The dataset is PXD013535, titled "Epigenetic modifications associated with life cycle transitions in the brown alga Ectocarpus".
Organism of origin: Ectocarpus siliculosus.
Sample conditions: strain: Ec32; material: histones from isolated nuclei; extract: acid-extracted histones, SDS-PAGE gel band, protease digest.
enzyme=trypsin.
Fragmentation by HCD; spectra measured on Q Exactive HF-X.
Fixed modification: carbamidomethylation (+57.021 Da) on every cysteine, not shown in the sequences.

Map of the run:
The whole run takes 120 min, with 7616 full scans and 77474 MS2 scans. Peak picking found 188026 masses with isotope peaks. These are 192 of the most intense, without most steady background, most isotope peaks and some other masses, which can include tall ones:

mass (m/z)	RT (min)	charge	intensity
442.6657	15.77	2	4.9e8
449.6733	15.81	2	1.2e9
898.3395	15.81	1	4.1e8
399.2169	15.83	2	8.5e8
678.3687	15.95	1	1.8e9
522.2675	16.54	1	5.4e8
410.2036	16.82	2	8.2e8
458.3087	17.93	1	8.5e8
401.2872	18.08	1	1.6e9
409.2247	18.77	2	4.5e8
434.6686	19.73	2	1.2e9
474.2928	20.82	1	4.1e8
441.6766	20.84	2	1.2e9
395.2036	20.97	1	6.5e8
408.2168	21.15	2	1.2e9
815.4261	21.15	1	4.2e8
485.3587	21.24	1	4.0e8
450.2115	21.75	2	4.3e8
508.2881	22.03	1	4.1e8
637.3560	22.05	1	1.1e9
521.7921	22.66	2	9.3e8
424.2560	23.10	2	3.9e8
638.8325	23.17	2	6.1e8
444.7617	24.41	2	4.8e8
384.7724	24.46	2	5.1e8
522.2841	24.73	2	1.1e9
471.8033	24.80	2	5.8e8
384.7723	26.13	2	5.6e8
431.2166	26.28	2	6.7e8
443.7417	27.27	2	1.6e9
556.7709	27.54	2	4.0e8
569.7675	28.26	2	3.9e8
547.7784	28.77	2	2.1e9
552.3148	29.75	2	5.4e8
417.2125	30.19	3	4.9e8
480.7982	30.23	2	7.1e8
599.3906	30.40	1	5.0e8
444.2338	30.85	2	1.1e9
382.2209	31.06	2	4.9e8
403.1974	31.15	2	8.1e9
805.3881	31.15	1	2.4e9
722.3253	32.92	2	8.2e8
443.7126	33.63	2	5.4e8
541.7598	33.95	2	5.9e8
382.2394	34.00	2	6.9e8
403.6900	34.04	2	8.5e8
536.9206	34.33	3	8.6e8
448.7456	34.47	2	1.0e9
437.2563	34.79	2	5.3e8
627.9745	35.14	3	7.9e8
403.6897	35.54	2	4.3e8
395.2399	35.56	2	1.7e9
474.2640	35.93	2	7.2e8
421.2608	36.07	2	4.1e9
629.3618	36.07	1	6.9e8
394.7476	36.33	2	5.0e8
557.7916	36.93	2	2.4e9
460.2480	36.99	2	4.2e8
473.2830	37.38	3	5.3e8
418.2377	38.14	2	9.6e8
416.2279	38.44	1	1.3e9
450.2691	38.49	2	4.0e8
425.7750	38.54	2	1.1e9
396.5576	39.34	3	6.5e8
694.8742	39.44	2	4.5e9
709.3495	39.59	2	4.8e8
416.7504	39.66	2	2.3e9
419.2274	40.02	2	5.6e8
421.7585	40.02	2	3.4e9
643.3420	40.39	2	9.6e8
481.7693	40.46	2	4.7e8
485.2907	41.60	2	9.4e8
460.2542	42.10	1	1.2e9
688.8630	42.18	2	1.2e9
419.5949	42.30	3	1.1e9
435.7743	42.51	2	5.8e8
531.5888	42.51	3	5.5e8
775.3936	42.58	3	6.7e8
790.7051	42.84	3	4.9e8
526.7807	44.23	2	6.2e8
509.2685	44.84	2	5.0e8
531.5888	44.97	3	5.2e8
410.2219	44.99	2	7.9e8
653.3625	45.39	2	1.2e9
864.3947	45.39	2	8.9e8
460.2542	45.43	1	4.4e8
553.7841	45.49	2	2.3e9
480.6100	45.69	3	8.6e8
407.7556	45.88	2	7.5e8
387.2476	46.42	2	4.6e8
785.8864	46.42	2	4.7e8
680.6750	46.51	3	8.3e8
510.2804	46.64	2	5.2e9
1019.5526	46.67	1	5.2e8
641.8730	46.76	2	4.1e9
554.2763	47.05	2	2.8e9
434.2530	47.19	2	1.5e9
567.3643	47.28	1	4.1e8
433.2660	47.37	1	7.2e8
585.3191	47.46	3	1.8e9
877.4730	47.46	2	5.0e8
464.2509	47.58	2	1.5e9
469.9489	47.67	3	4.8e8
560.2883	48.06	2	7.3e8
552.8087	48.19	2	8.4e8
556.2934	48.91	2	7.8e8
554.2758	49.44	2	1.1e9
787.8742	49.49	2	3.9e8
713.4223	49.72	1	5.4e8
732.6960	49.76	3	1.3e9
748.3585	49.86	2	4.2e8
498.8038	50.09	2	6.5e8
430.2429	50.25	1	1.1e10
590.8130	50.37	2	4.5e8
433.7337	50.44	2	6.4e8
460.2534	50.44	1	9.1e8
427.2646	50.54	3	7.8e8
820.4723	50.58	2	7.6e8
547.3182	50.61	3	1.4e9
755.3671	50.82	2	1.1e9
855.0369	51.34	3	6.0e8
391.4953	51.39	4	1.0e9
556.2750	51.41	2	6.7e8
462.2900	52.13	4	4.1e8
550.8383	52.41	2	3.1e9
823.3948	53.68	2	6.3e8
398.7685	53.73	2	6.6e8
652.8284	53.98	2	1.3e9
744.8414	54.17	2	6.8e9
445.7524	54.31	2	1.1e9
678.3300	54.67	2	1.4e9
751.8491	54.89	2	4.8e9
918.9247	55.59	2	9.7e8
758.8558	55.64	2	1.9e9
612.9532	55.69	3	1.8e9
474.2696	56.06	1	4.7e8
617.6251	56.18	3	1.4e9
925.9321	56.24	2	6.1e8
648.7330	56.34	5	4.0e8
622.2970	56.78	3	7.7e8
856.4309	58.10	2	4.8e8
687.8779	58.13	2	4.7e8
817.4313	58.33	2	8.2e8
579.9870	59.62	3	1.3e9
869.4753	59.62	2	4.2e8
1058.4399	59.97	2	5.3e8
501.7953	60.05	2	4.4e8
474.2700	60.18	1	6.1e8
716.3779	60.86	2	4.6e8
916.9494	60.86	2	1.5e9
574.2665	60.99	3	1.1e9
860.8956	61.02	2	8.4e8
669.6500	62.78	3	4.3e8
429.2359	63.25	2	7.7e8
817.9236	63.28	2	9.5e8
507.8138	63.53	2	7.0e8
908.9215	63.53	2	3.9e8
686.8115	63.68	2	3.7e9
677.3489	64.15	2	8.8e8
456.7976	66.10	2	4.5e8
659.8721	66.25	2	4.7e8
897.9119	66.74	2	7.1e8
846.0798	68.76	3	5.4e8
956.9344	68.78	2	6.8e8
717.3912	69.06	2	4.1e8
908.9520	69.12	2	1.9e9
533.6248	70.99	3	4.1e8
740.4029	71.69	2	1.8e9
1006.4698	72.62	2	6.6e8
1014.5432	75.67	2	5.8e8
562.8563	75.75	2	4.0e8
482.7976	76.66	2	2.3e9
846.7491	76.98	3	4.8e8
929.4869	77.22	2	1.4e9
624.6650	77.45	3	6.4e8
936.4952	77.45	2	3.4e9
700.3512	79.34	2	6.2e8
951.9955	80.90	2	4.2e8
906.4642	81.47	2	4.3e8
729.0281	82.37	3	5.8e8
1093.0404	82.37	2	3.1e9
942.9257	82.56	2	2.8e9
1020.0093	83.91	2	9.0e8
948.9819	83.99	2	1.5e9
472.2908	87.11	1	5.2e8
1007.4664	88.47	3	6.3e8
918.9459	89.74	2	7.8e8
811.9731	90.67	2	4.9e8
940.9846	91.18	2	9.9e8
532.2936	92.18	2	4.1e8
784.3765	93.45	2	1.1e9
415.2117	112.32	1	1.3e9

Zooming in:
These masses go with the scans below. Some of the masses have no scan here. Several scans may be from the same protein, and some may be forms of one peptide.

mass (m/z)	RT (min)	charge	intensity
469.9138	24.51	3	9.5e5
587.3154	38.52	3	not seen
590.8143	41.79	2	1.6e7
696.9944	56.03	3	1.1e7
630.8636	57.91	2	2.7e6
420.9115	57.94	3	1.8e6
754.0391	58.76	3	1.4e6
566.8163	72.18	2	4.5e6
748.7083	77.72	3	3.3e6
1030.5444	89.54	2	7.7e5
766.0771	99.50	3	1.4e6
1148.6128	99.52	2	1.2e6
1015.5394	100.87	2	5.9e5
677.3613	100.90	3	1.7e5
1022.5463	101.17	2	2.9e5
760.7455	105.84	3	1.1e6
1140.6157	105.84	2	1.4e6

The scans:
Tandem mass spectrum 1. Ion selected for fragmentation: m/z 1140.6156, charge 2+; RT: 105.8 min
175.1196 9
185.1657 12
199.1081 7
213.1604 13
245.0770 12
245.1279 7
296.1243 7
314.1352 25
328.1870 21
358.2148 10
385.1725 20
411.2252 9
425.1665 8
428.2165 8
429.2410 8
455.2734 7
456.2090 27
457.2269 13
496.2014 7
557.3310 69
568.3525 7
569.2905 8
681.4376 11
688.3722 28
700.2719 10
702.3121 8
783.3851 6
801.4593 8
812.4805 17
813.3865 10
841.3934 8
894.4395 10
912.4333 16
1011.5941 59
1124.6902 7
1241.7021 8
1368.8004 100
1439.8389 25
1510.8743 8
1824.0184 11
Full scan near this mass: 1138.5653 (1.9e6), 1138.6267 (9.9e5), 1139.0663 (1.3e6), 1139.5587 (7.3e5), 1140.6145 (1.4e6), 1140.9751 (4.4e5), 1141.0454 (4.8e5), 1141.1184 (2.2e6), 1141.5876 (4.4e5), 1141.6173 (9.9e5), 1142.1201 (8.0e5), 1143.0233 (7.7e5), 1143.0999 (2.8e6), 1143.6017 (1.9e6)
Leading candidate: LVDEPTDAAPFLPLLMPALEK (secure, 99%)
From: Elongation factor 3 (Esi_0003_0273, D7FW62)
Peak annotations:
- 185.1657: a2
- 199.1081: internal-PT
- 213.1604: b2
- 245.0770: internal-DE
- 245.1279: internal-PF
- 296.1243: internal-PTD-H2O
- 314.1352: internal-PTD
- 328.1870: b3
- 358.2148: internal-PFL
- 385.1725: internal-PTDA
- 411.2252: internal-PALE
- 455.2734: internal-PLLM
- 456.2090: internal-PTDAA
- 457.2269: b4
- 557.3310: y5
- 568.3525: internal-PFLPL
- 681.4376: internal-PFLPLL
- 688.3722: y6
- 801.4593: y7
- 841.3934: b8
- 912.4333: b9
- 1011.5941: y9
- 1368.8004: y12
- 1439.8389: y13
- 1510.8743: y14
- 1824.0184: y17

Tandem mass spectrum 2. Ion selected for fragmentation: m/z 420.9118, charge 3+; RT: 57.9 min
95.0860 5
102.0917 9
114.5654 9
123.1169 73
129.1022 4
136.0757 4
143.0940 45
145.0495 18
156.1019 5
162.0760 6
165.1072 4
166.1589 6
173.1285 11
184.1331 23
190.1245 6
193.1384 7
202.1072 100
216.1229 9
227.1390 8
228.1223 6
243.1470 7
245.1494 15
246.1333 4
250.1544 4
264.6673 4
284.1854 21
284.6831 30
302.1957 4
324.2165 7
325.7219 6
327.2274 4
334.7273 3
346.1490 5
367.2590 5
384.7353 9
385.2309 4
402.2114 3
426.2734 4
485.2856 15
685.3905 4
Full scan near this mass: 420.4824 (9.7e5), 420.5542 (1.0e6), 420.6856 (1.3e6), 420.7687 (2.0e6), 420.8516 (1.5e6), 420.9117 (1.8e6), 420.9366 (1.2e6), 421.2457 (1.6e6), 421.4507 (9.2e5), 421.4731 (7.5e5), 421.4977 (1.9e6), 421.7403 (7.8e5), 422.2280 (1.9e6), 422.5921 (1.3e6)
Leading candidate: SLEPLLEGFKK (uncertain, 60%)
From: Elongation factor 3 (Esi_0003_0273, D7FW62), if the peptide is right
Peak annotations:
- 129.1022: y1-H2O
- 173.1285: a2

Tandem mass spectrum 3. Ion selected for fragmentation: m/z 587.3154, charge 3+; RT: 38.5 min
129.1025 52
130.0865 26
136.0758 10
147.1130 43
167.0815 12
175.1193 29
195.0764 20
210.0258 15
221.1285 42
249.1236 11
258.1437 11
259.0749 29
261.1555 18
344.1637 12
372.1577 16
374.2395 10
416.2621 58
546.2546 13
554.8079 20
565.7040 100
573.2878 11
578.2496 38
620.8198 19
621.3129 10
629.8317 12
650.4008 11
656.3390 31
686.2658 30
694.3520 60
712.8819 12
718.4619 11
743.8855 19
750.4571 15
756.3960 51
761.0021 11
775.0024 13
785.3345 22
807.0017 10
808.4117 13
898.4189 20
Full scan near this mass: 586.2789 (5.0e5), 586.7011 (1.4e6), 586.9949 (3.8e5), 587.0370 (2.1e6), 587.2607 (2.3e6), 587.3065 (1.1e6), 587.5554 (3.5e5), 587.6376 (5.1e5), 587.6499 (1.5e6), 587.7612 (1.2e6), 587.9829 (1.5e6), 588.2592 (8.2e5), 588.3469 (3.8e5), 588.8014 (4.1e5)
Leading candidate: unidentified

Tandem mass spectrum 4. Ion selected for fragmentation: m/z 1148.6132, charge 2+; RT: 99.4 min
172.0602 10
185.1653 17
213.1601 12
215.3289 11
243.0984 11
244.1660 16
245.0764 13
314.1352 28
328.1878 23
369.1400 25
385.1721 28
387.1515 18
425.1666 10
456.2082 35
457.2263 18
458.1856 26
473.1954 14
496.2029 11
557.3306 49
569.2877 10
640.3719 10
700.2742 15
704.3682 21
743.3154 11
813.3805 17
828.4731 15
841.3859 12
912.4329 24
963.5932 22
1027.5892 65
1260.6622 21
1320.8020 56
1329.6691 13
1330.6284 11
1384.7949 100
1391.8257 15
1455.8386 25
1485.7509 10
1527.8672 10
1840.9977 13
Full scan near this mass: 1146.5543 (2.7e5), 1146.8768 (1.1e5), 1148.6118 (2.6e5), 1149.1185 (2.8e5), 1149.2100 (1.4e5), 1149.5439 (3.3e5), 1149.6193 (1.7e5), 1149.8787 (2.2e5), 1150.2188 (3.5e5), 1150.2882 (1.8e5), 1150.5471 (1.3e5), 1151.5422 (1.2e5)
Relative to scan 1, the neutral mass is about 16.00 Da heavier. Recurring here: that scan's b2, b3, b4, b9 and y5. Shifted by that mass: scan 1's y6 to 704.3682, y9 to 1027.5892, y12 to 1384.7949, y13 to 1455.8386.
Leading candidate: LVDEPTDAAPFLPLLM(+15.99)PALEK (probable, 90%)
From: Elongation factor 3 (Esi_0003_0273, D7FW62)
Peak annotations:
- 185.1653: a2
- 213.1601: b2
- 245.0764: internal-DE
- 314.1352: internal-PTD
- 328.1878: b3
- 385.1721: internal-PTDA
- 456.2082: internal-PTDAA
- 457.2263: b4
- 557.3306: y5
- 640.3719: y6-CH4SO
- 704.3682: y6
- 912.4329: b9
- 963.5932: y9-CH4SO
- 1027.5892: y9
- 1320.8020: y12-CH4SO
- 1384.7949: y12
- 1391.8257: y13-CH4SO
- 1455.8386: y13

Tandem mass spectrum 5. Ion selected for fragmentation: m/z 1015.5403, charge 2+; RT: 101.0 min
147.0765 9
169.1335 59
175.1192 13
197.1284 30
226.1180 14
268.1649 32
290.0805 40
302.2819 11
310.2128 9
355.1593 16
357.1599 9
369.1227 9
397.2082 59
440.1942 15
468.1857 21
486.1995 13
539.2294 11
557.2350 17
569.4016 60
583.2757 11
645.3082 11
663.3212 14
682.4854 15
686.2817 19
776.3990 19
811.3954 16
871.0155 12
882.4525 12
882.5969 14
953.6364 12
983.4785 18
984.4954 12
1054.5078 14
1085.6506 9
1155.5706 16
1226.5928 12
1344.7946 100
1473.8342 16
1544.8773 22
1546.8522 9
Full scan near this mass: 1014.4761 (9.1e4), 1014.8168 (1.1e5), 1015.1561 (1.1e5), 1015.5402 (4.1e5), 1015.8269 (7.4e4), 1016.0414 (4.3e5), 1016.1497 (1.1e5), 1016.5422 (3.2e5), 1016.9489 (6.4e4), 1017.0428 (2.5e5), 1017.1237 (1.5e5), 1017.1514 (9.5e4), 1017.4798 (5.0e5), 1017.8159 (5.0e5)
Leading candidate: ECPVAEPYMASLLPIVLK (probable, 90%)
From: Elongation factor 3 (Esi_0003_0273, D7FW62)
Peak annotations:
- 169.1335: internal-PV-CO
- 197.1284: internal-PV
- 268.1649: internal-PVA
- 290.0805: b2
- 310.2128: internal-PIV
- 357.1599: internal-CPV
- 369.1227: b3-H2O
- 397.2082: internal-PVAE
- 468.1857: b4-H2O
- 486.1995: b4
- 539.2294: b5-H2O
- 557.2350: b5
- 569.4016: y5
- 663.3212: internal-PYMASL
- 682.4854: y6
- 686.2817: b6
- 882.5969: y8
- 953.6364: y9
- 1344.7946: y12
- 1473.8342: y13
- 1544.8773: y14

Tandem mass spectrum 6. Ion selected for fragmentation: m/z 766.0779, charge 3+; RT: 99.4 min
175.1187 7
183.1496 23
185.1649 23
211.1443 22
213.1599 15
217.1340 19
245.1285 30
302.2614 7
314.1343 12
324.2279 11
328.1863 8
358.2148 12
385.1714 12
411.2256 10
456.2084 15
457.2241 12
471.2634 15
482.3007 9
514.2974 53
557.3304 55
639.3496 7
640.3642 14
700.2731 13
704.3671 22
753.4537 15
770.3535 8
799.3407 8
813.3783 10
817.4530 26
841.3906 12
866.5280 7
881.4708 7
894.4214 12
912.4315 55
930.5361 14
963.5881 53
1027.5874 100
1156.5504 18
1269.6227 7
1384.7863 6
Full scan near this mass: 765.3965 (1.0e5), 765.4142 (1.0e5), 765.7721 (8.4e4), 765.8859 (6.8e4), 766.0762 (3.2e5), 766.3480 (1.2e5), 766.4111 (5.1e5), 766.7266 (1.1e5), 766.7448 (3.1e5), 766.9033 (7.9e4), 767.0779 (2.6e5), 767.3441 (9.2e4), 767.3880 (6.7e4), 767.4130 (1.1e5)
Same neutral mass as scan 4, at another charge and at about the same time. Recurring here: scan 4's b2, b3, b4, b9, y5, y6, y9 and y12.
Leading candidate: LVDEPTDAAPFLPLLM(+15.99)PALEK (secure, 99%)
From: Elongation factor 3 (Esi_0003_0273, D7FW62)
Peak annotations:
- 183.1496: internal-LP-CO
- 185.1649: a2
- 211.1443: internal-LP
- 213.1599: b2
- 217.1340: internal-PF-CO
- 245.1285: internal-PF
- 314.1343: internal-PTD
- 324.2279: internal-LPL
- 328.1863: b3
- 358.2148: internal-PFL
- 385.1714: internal-PTDA
- 411.2256: internal-PALE
- 456.2084: internal-PTDAA
- 457.2241: b4
- 471.2634: internal-PLLM(+15.99)
- 482.3007: y9-CH4SO^2
- 514.2974: y9^2
- 557.3304: y5
- 639.3496: internal-PLLM(+15.99)PA
- 640.3642: y6-CH4SO
- 704.3671: y6
- 753.4537: y7-CH4SO
- 770.3535: b7
- 817.4530: y7
- 841.3906: b8
- 894.4214: b9-H2O
- 912.4315: b9
- 930.5361: y8
- 963.5881: y9-CH4SO
- 1027.5874: y9
- 1156.5504: b11
- 1269.6227: b12
- 1384.7863: y12

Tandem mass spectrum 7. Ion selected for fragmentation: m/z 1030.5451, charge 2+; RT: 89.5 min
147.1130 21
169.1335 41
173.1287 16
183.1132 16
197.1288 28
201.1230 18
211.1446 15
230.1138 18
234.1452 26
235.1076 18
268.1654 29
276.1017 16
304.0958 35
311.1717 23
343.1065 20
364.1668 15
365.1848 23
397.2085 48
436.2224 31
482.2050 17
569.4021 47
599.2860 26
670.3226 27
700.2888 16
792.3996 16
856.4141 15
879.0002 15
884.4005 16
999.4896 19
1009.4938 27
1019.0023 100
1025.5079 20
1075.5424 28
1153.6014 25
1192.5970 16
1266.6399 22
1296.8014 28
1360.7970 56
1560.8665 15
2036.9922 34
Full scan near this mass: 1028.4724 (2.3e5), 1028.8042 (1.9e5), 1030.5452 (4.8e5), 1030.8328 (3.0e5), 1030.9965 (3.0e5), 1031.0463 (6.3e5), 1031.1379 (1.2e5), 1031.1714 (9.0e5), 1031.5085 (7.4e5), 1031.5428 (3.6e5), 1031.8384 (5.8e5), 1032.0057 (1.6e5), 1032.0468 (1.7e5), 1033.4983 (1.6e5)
Leading candidate: E(+14.02)CPVAEPYM(+15.99)ASLLPIVLK (uncertain, 40%)
From: Elongation factor 3 (Esi_0003_0273, D7FW62), if the peptide is right
Peak annotations:
- 147.1130: y1
- 268.1654: internal-PVA
- 276.1017: a2
- 304.0958: b2
- 397.2085: internal-PVAE
- 482.2050: b4-H2O
- 569.4021: y5
- 879.0002: y16^2
- 1360.7970: y12
- 1560.8665: y14

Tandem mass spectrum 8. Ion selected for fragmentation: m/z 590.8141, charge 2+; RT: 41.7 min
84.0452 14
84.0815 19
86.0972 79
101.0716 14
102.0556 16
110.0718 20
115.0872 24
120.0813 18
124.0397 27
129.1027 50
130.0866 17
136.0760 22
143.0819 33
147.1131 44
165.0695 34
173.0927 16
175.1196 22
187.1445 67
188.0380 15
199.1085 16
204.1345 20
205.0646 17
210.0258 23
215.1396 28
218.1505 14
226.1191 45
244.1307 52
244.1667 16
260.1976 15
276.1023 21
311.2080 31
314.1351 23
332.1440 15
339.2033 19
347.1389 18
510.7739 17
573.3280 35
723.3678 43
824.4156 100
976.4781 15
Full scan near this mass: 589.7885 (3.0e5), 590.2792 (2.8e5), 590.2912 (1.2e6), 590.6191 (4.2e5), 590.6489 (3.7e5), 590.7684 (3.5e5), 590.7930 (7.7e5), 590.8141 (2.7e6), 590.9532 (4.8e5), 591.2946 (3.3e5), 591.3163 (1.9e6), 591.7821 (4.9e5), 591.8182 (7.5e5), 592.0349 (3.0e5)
Leading candidate: AATITGETFAAK (secure, 99%)
From: Elongation factor 3 (Esi_0003_0273, D7FW62)
Peak annotations:
- 84.0452: immonium E-H2O
- 84.0815: immonium K-NH3
- 86.0972: immonium L/I
- 102.0556: immonium E
- 115.0872: a2
- 120.0813: immonium F
- 129.1027: y1-H2O
- 130.0866: y1-NH3
- 143.0819: b2
- 147.1131: y1
- 173.0927: internal-AT
- 187.1445: internal-TI-CO
- 215.1396: internal-TI
- 218.1505: y2
- 226.1191: b3-H2O
- 244.1307: b3
- 339.2033: b4-H2O
- 510.7739: y10-H2O^2
- 723.3678: y7
- 824.4156: y8

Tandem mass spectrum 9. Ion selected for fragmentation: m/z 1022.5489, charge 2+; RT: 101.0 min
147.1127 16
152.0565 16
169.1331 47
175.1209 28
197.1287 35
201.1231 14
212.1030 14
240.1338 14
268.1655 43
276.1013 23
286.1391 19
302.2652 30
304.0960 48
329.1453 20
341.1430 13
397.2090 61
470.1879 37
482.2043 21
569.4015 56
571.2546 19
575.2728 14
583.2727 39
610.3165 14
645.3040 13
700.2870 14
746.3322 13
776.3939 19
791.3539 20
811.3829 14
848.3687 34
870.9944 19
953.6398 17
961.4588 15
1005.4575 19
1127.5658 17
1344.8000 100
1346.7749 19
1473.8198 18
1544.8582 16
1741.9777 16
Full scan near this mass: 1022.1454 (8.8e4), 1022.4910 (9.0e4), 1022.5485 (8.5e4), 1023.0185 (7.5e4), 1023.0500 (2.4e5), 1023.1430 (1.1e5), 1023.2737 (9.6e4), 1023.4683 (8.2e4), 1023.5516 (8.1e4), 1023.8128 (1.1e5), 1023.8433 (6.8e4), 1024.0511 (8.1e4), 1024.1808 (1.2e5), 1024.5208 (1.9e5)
Leading candidate: E(+14.02)CPVAEPYMASLLPIVLK (uncertain, 40%)
From: Elongation factor 3 (Esi_0003_0273, D7FW62), if the peptide is right
Peak annotations:
- 147.1127: y1
- 268.1655: internal-PVA
- 276.1013: a2
- 304.0960: b2
- 397.2090: internal-PVAE
- 482.2043: b4-H2O
- 569.4015: y5
- 571.2546: b5
- 700.2870: b6
- 870.9944: y16^2
- 953.6398: y9
- 1344.8000: y12
- 1473.8198: y13
- 1544.8582: y14

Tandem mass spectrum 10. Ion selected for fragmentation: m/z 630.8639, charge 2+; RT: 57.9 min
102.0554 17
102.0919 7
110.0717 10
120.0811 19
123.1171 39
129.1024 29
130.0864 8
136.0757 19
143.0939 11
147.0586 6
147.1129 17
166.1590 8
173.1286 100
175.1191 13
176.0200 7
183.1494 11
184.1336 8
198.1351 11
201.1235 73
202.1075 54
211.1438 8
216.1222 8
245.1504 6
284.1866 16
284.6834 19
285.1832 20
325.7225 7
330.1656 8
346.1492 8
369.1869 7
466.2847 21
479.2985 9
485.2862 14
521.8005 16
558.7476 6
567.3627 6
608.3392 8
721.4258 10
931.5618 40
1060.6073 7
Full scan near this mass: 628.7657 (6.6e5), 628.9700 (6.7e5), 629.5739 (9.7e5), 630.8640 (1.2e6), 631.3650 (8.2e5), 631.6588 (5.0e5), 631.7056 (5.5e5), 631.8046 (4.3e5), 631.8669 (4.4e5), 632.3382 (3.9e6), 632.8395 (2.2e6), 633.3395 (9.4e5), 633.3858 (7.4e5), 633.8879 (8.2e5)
Leading candidate: SLEPLLEGFKK (secure, 99%)
From: Elongation factor 3 (Esi_0003_0273, D7FW62)
Peak annotations:
- 102.0554: immonium E
- 120.0811: immonium F
- 129.1024: y1-H2O
- 130.0864: y1-NH3
- 147.1129: y1
- 173.1286: a2
- 183.1494: internal-PL-CO
- 201.1235: b2
- 211.1438: internal-PL
- 330.1656: b3
- 466.2847: y8^2
- 479.2985: y4
- 521.8005: y9-H2O^2
- 608.3392: y5
- 721.4258: y6
- 931.5618: y8
- 1060.6073: y9

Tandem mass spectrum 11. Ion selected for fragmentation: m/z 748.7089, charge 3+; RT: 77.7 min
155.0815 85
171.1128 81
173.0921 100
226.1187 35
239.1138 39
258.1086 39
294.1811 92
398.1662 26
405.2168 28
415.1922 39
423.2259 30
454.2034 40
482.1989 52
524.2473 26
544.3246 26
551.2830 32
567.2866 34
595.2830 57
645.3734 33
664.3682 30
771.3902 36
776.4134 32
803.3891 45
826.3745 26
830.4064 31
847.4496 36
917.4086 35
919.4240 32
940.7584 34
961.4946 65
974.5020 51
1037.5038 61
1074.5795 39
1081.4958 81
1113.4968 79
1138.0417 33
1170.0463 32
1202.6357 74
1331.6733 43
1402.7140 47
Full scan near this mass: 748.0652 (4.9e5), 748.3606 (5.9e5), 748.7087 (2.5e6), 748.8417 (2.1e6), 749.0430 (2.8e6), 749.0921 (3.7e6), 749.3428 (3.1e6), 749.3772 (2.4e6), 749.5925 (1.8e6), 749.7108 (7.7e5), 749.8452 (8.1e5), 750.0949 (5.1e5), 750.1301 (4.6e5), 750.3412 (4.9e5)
Leading candidate: AVGGSNVEQAEGALNAMTHFIK (secure, 99%)
From: Elongation factor 3 (Esi_0003_0273, D7FW62)
Peak annotations:
- 171.1128: b2
- 258.1086: internal-AEG
- 544.3246: y4
- 567.2866: b7-H2O
- 645.3734: y5
- 776.4134: y6
- 830.4064: y15^2
- 847.4496: y7
- 919.4240: b19^2
- 961.4946: y8
- 1037.5038: y20^2
- 1074.5795: y9
- 1081.4958: b12-H2O
- 1202.6357: y11
- 1331.6733: y12
- 1402.7140: y13

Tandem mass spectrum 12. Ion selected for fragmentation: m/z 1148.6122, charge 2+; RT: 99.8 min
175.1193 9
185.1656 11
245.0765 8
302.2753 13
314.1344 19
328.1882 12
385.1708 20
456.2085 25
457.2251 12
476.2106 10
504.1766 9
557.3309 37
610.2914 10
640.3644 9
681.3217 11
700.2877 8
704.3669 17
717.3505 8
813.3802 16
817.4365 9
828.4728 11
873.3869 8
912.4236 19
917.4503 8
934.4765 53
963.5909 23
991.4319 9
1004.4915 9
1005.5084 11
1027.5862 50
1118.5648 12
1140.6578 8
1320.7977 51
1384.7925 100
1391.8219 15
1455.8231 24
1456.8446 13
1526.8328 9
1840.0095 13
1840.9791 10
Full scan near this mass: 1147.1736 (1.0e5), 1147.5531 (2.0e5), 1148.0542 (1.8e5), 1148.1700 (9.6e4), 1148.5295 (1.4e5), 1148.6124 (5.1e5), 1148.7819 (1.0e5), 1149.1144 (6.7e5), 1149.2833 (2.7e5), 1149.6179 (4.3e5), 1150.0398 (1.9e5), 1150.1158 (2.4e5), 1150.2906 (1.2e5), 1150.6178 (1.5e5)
Same precursor as scan 4 and at about the same time. The peaks in common include that scan's b3, b4, b9, y5, y6, y9, y12 and y13.
Leading candidate: LVDEPTDAAPFLPLLM(+15.99)PALEK (probable, 90%)
From: Elongation factor 3 (Esi_0003_0273, D7FW62)
Peak annotations:
- 185.1656: a2
- 245.0765: internal-DE
- 314.1344: internal-PTD
- 328.1882: b3
- 385.1708: internal-PTDA
- 456.2085: internal-PTDAA
- 457.2251: b4
- 557.3309: y5
- 640.3644: y6-CH4SO
- 704.3669: y6
- 817.4365: y7
- 912.4236: b9
- 963.5909: y9-CH4SO
- 1027.5862: y9
- 1140.6578: y10
- 1320.7977: y12-CH4SO
- 1384.7925: y12
- 1391.8219: y13-CH4SO
- 1455.8231: y13
- 1840.0095: y17

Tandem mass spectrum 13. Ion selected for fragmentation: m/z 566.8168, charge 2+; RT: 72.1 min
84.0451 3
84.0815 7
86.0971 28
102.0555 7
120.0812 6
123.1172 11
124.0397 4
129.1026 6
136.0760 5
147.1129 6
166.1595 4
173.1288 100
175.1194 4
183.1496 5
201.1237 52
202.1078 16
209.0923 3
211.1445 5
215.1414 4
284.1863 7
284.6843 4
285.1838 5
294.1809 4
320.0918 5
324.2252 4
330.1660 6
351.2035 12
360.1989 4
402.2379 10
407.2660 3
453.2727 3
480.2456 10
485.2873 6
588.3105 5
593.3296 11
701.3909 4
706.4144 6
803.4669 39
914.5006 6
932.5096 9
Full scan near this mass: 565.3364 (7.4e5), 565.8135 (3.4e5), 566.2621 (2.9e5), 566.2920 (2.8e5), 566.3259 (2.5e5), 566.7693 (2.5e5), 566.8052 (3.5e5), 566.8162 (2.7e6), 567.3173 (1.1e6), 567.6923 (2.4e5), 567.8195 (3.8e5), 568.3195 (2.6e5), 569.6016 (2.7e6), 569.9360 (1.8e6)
Compared with scan 10, this peptide measures about 128.09 Da lighter. The peaks in common include scan 10's b2, b3 and y1. Moved by the same mass, divided by the ion's charge: scan 10's y4 to 351.2035 (y3 here), y5 to 480.2456 (y4 here), y6 to 593.3296 (y5 here), y8 to 803.4669 (y7 here), y8^2 to 402.2379 (y7^2 here).
Leading candidate: SLEPLLEGFK (secure, 99%)
From: Elongation factor 3 (Esi_0003_0273, D7FW62)
Peak annotations:
- 84.0451: immonium E-H2O
- 84.0815: immonium K-NH3
- 86.0971: immonium L/I
- 102.0555: immonium E
- 120.0812: immonium F
- 129.1026: y1-H2O
- 147.1129: y1
- 173.1288: a2
- 183.1496: internal-PL-CO
- 201.1237: b2
- 211.1445: internal-PL
- 294.1809: y2
- 330.1660: b3
- 351.2035: y3
- 402.2379: y7^2
- 453.2727: internal-LEPL
- 480.2456: y4
- 593.3296: y5
- 706.4144: y6
- 803.4669: y7
- 914.5006: y8-H2O
- 932.5096: y8

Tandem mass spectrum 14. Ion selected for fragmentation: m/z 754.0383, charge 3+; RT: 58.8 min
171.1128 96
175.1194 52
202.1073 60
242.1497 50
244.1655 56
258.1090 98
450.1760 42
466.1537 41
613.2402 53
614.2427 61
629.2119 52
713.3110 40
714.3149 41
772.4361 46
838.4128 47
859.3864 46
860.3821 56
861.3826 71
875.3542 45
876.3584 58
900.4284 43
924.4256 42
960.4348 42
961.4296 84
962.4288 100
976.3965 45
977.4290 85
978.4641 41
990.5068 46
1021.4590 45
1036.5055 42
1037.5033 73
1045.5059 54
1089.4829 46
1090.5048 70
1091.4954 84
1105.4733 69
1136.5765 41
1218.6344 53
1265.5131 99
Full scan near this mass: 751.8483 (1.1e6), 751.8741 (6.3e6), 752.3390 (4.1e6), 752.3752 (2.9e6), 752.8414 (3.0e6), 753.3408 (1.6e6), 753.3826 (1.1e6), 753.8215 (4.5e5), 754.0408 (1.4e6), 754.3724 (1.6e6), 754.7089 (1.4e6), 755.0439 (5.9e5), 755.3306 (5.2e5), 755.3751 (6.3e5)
Relative to scan 11, the neutral mass is about 15.99 Da heavier. Shared peaks include that scan's b2. Shifted by that mass, divided by the ion's charge: that scan's y11 to 1218.6344, y15^2 to 838.4128, y20^2 to 1045.5059.
Leading candidate: AVGGSNVEQAEGALNAM(+15.99)THFIK (uncertain, 60%)
From: Elongation factor 3 (Esi_0003_0273, D7FW62), if the peptide is right
Peak annotations:
- 171.1128: b2
- 838.4128: y15^2
- 1036.5055: y20-H2O^2
- 1045.5059: y20^2
- 1218.6344: y11

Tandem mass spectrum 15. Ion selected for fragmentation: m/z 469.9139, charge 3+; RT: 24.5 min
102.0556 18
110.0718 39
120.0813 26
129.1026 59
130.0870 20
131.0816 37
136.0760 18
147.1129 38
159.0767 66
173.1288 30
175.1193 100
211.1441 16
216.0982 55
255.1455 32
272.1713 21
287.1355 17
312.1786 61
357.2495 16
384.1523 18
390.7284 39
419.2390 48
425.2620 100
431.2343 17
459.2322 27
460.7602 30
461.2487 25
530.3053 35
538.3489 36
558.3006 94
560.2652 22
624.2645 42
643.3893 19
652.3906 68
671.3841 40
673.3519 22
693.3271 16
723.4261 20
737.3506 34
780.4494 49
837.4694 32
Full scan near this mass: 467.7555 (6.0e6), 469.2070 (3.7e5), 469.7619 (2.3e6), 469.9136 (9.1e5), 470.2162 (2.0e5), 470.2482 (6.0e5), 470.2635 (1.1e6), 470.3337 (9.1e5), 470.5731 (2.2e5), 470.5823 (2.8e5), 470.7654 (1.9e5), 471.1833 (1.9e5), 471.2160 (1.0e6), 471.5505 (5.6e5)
Leading candidate: RQSSVIIENM(+15.99)SK (probable, 90%)
From: Elongation factor 3 (Esi_0003_0273, D7FW62)
Peak annotations:
- 102.0556: immonium E
- 129.1026: y1-H2O
- 130.0870: y1-NH3
- 147.1129: y1
- 431.2343: a4
- 459.2322: b4
- 530.3053: a5
- 558.3006: b5
- 560.2652: y5-CH4SO
- 624.2645: y5
- 643.3893: a6
- 671.3841: b6
- 673.3519: y6-CH4SO
- 737.3506: y6

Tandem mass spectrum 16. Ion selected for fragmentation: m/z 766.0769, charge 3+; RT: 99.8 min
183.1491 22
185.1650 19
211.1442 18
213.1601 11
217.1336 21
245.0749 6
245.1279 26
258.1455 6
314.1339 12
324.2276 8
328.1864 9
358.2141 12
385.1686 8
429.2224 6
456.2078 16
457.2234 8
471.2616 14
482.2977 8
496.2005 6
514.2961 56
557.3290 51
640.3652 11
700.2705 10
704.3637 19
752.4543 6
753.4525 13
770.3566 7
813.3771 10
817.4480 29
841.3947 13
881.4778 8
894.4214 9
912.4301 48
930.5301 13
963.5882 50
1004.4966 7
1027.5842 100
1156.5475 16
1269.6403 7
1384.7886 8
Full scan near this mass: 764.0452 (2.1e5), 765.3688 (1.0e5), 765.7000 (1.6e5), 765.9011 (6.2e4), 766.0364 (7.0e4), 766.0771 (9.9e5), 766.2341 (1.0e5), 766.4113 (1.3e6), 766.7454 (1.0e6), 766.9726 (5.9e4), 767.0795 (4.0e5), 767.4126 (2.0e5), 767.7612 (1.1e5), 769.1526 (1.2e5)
Same neutral mass as scan 12, in a different charge state and at about the same time. The peaks in common include that scan's b3, b9, y5, y6, y7, y9 and y12.
Leading candidate: LVDEPTDAAPFLPLLM(+15.99)PALEK (secure, 99%)
From: Elongation factor 3 (Esi_0003_0273, D7FW62)
Peak annotations:
- 183.1491: internal-LP-CO
- 185.1650: a2
- 211.1442: internal-LP
- 213.1601: b2
- 217.1336: internal-PF-CO
- 245.0749: internal-DE
- 245.1279: internal-PF
- 258.1455: y2-H2O
- 314.1339: internal-PTD
- 324.2276: internal-LPL
- 328.1864: b3
- 358.2141: internal-PFL
- 385.1686: internal-PTDA
- 456.2078: internal-PTDAA
- 471.2616: internal-PLLM(+15.99)
- 482.2977: y9-CH4SO^2
- 514.2961: y9^2
- 557.3290: y5
- 640.3652: y6-CH4SO
- 704.3637: y6
- 753.4525: y7-CH4SO
- 770.3566: b7
- 817.4480: y7
- 841.3947: b8
- 894.4214: b9-H2O
- 912.4301: b9
- 930.5301: y8
- 963.5882: y9-CH4SO
- 1027.5842: y9
- 1156.5475: b11
- 1269.6403: b12
- 1384.7886: y12

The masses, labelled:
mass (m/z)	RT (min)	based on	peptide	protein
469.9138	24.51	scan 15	RQSSVIIENM(+15.99)SK	Elongation factor 3 (D7FW62)
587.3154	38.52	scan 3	no label	-
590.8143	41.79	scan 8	AATITGETFAAK	Elongation factor 3 (D7FW62)
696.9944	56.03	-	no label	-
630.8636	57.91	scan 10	SLEPLLEGFKK	Elongation factor 3 (D7FW62)
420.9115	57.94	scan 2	SLEPLLEGFKK (uncertain)	Elongation factor 3 (D7FW62), if the peptide is right
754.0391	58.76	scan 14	AVGGSNVEQAEGALNAM(+15.99)THFIK (uncertain)	Elongation factor 3 (D7FW62), if the peptide is right
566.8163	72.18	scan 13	SLEPLLEGFK	Elongation factor 3 (D7FW62)
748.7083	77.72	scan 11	AVGGSNVEQAEGALNAMTHFIK	Elongation factor 3 (D7FW62)
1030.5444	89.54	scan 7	E(+14.02)CPVAEPYM(+15.99)ASLLPIVLK (only a guess)	Elongation factor 3 (D7FW62), if the peptide is right
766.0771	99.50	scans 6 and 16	LVDEPTDAAPFLPLLM(+15.99)PALEK	Elongation factor 3 (D7FW62)
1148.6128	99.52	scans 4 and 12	LVDEPTDAAPFLPLLM(+15.99)PALEK	Elongation factor 3 (D7FW62)
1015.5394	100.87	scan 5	ECPVAEPYMASLLPIVLK	Elongation factor 3 (D7FW62)
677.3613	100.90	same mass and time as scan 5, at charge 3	ECPVAEPYMASLLPIVLK	Elongation factor 3 (D7FW62)
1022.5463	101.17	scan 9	E(+14.02)CPVAEPYMASLLPIVLK (only a guess)	Elongation factor 3 (D7FW62), if the peptide is right
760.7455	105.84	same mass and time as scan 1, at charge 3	LVDEPTDAAPFLPLLMPALEK	Elongation factor 3 (D7FW62)
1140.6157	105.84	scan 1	LVDEPTDAAPFLPLLMPALEK	Elongation factor 3 (D7FW62)

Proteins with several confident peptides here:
- Scans 1, 4, 5, 6, 8, 10, 11, 12, 13, 15 and 16: 7 peptides of Elongation factor 3 (Esi_0003_0273, D7FW62). These scans cover residues 43-93, 105-116 and 260-292 of its 1048 residues. Scans 2, 7, 9 and 14 may belong here too.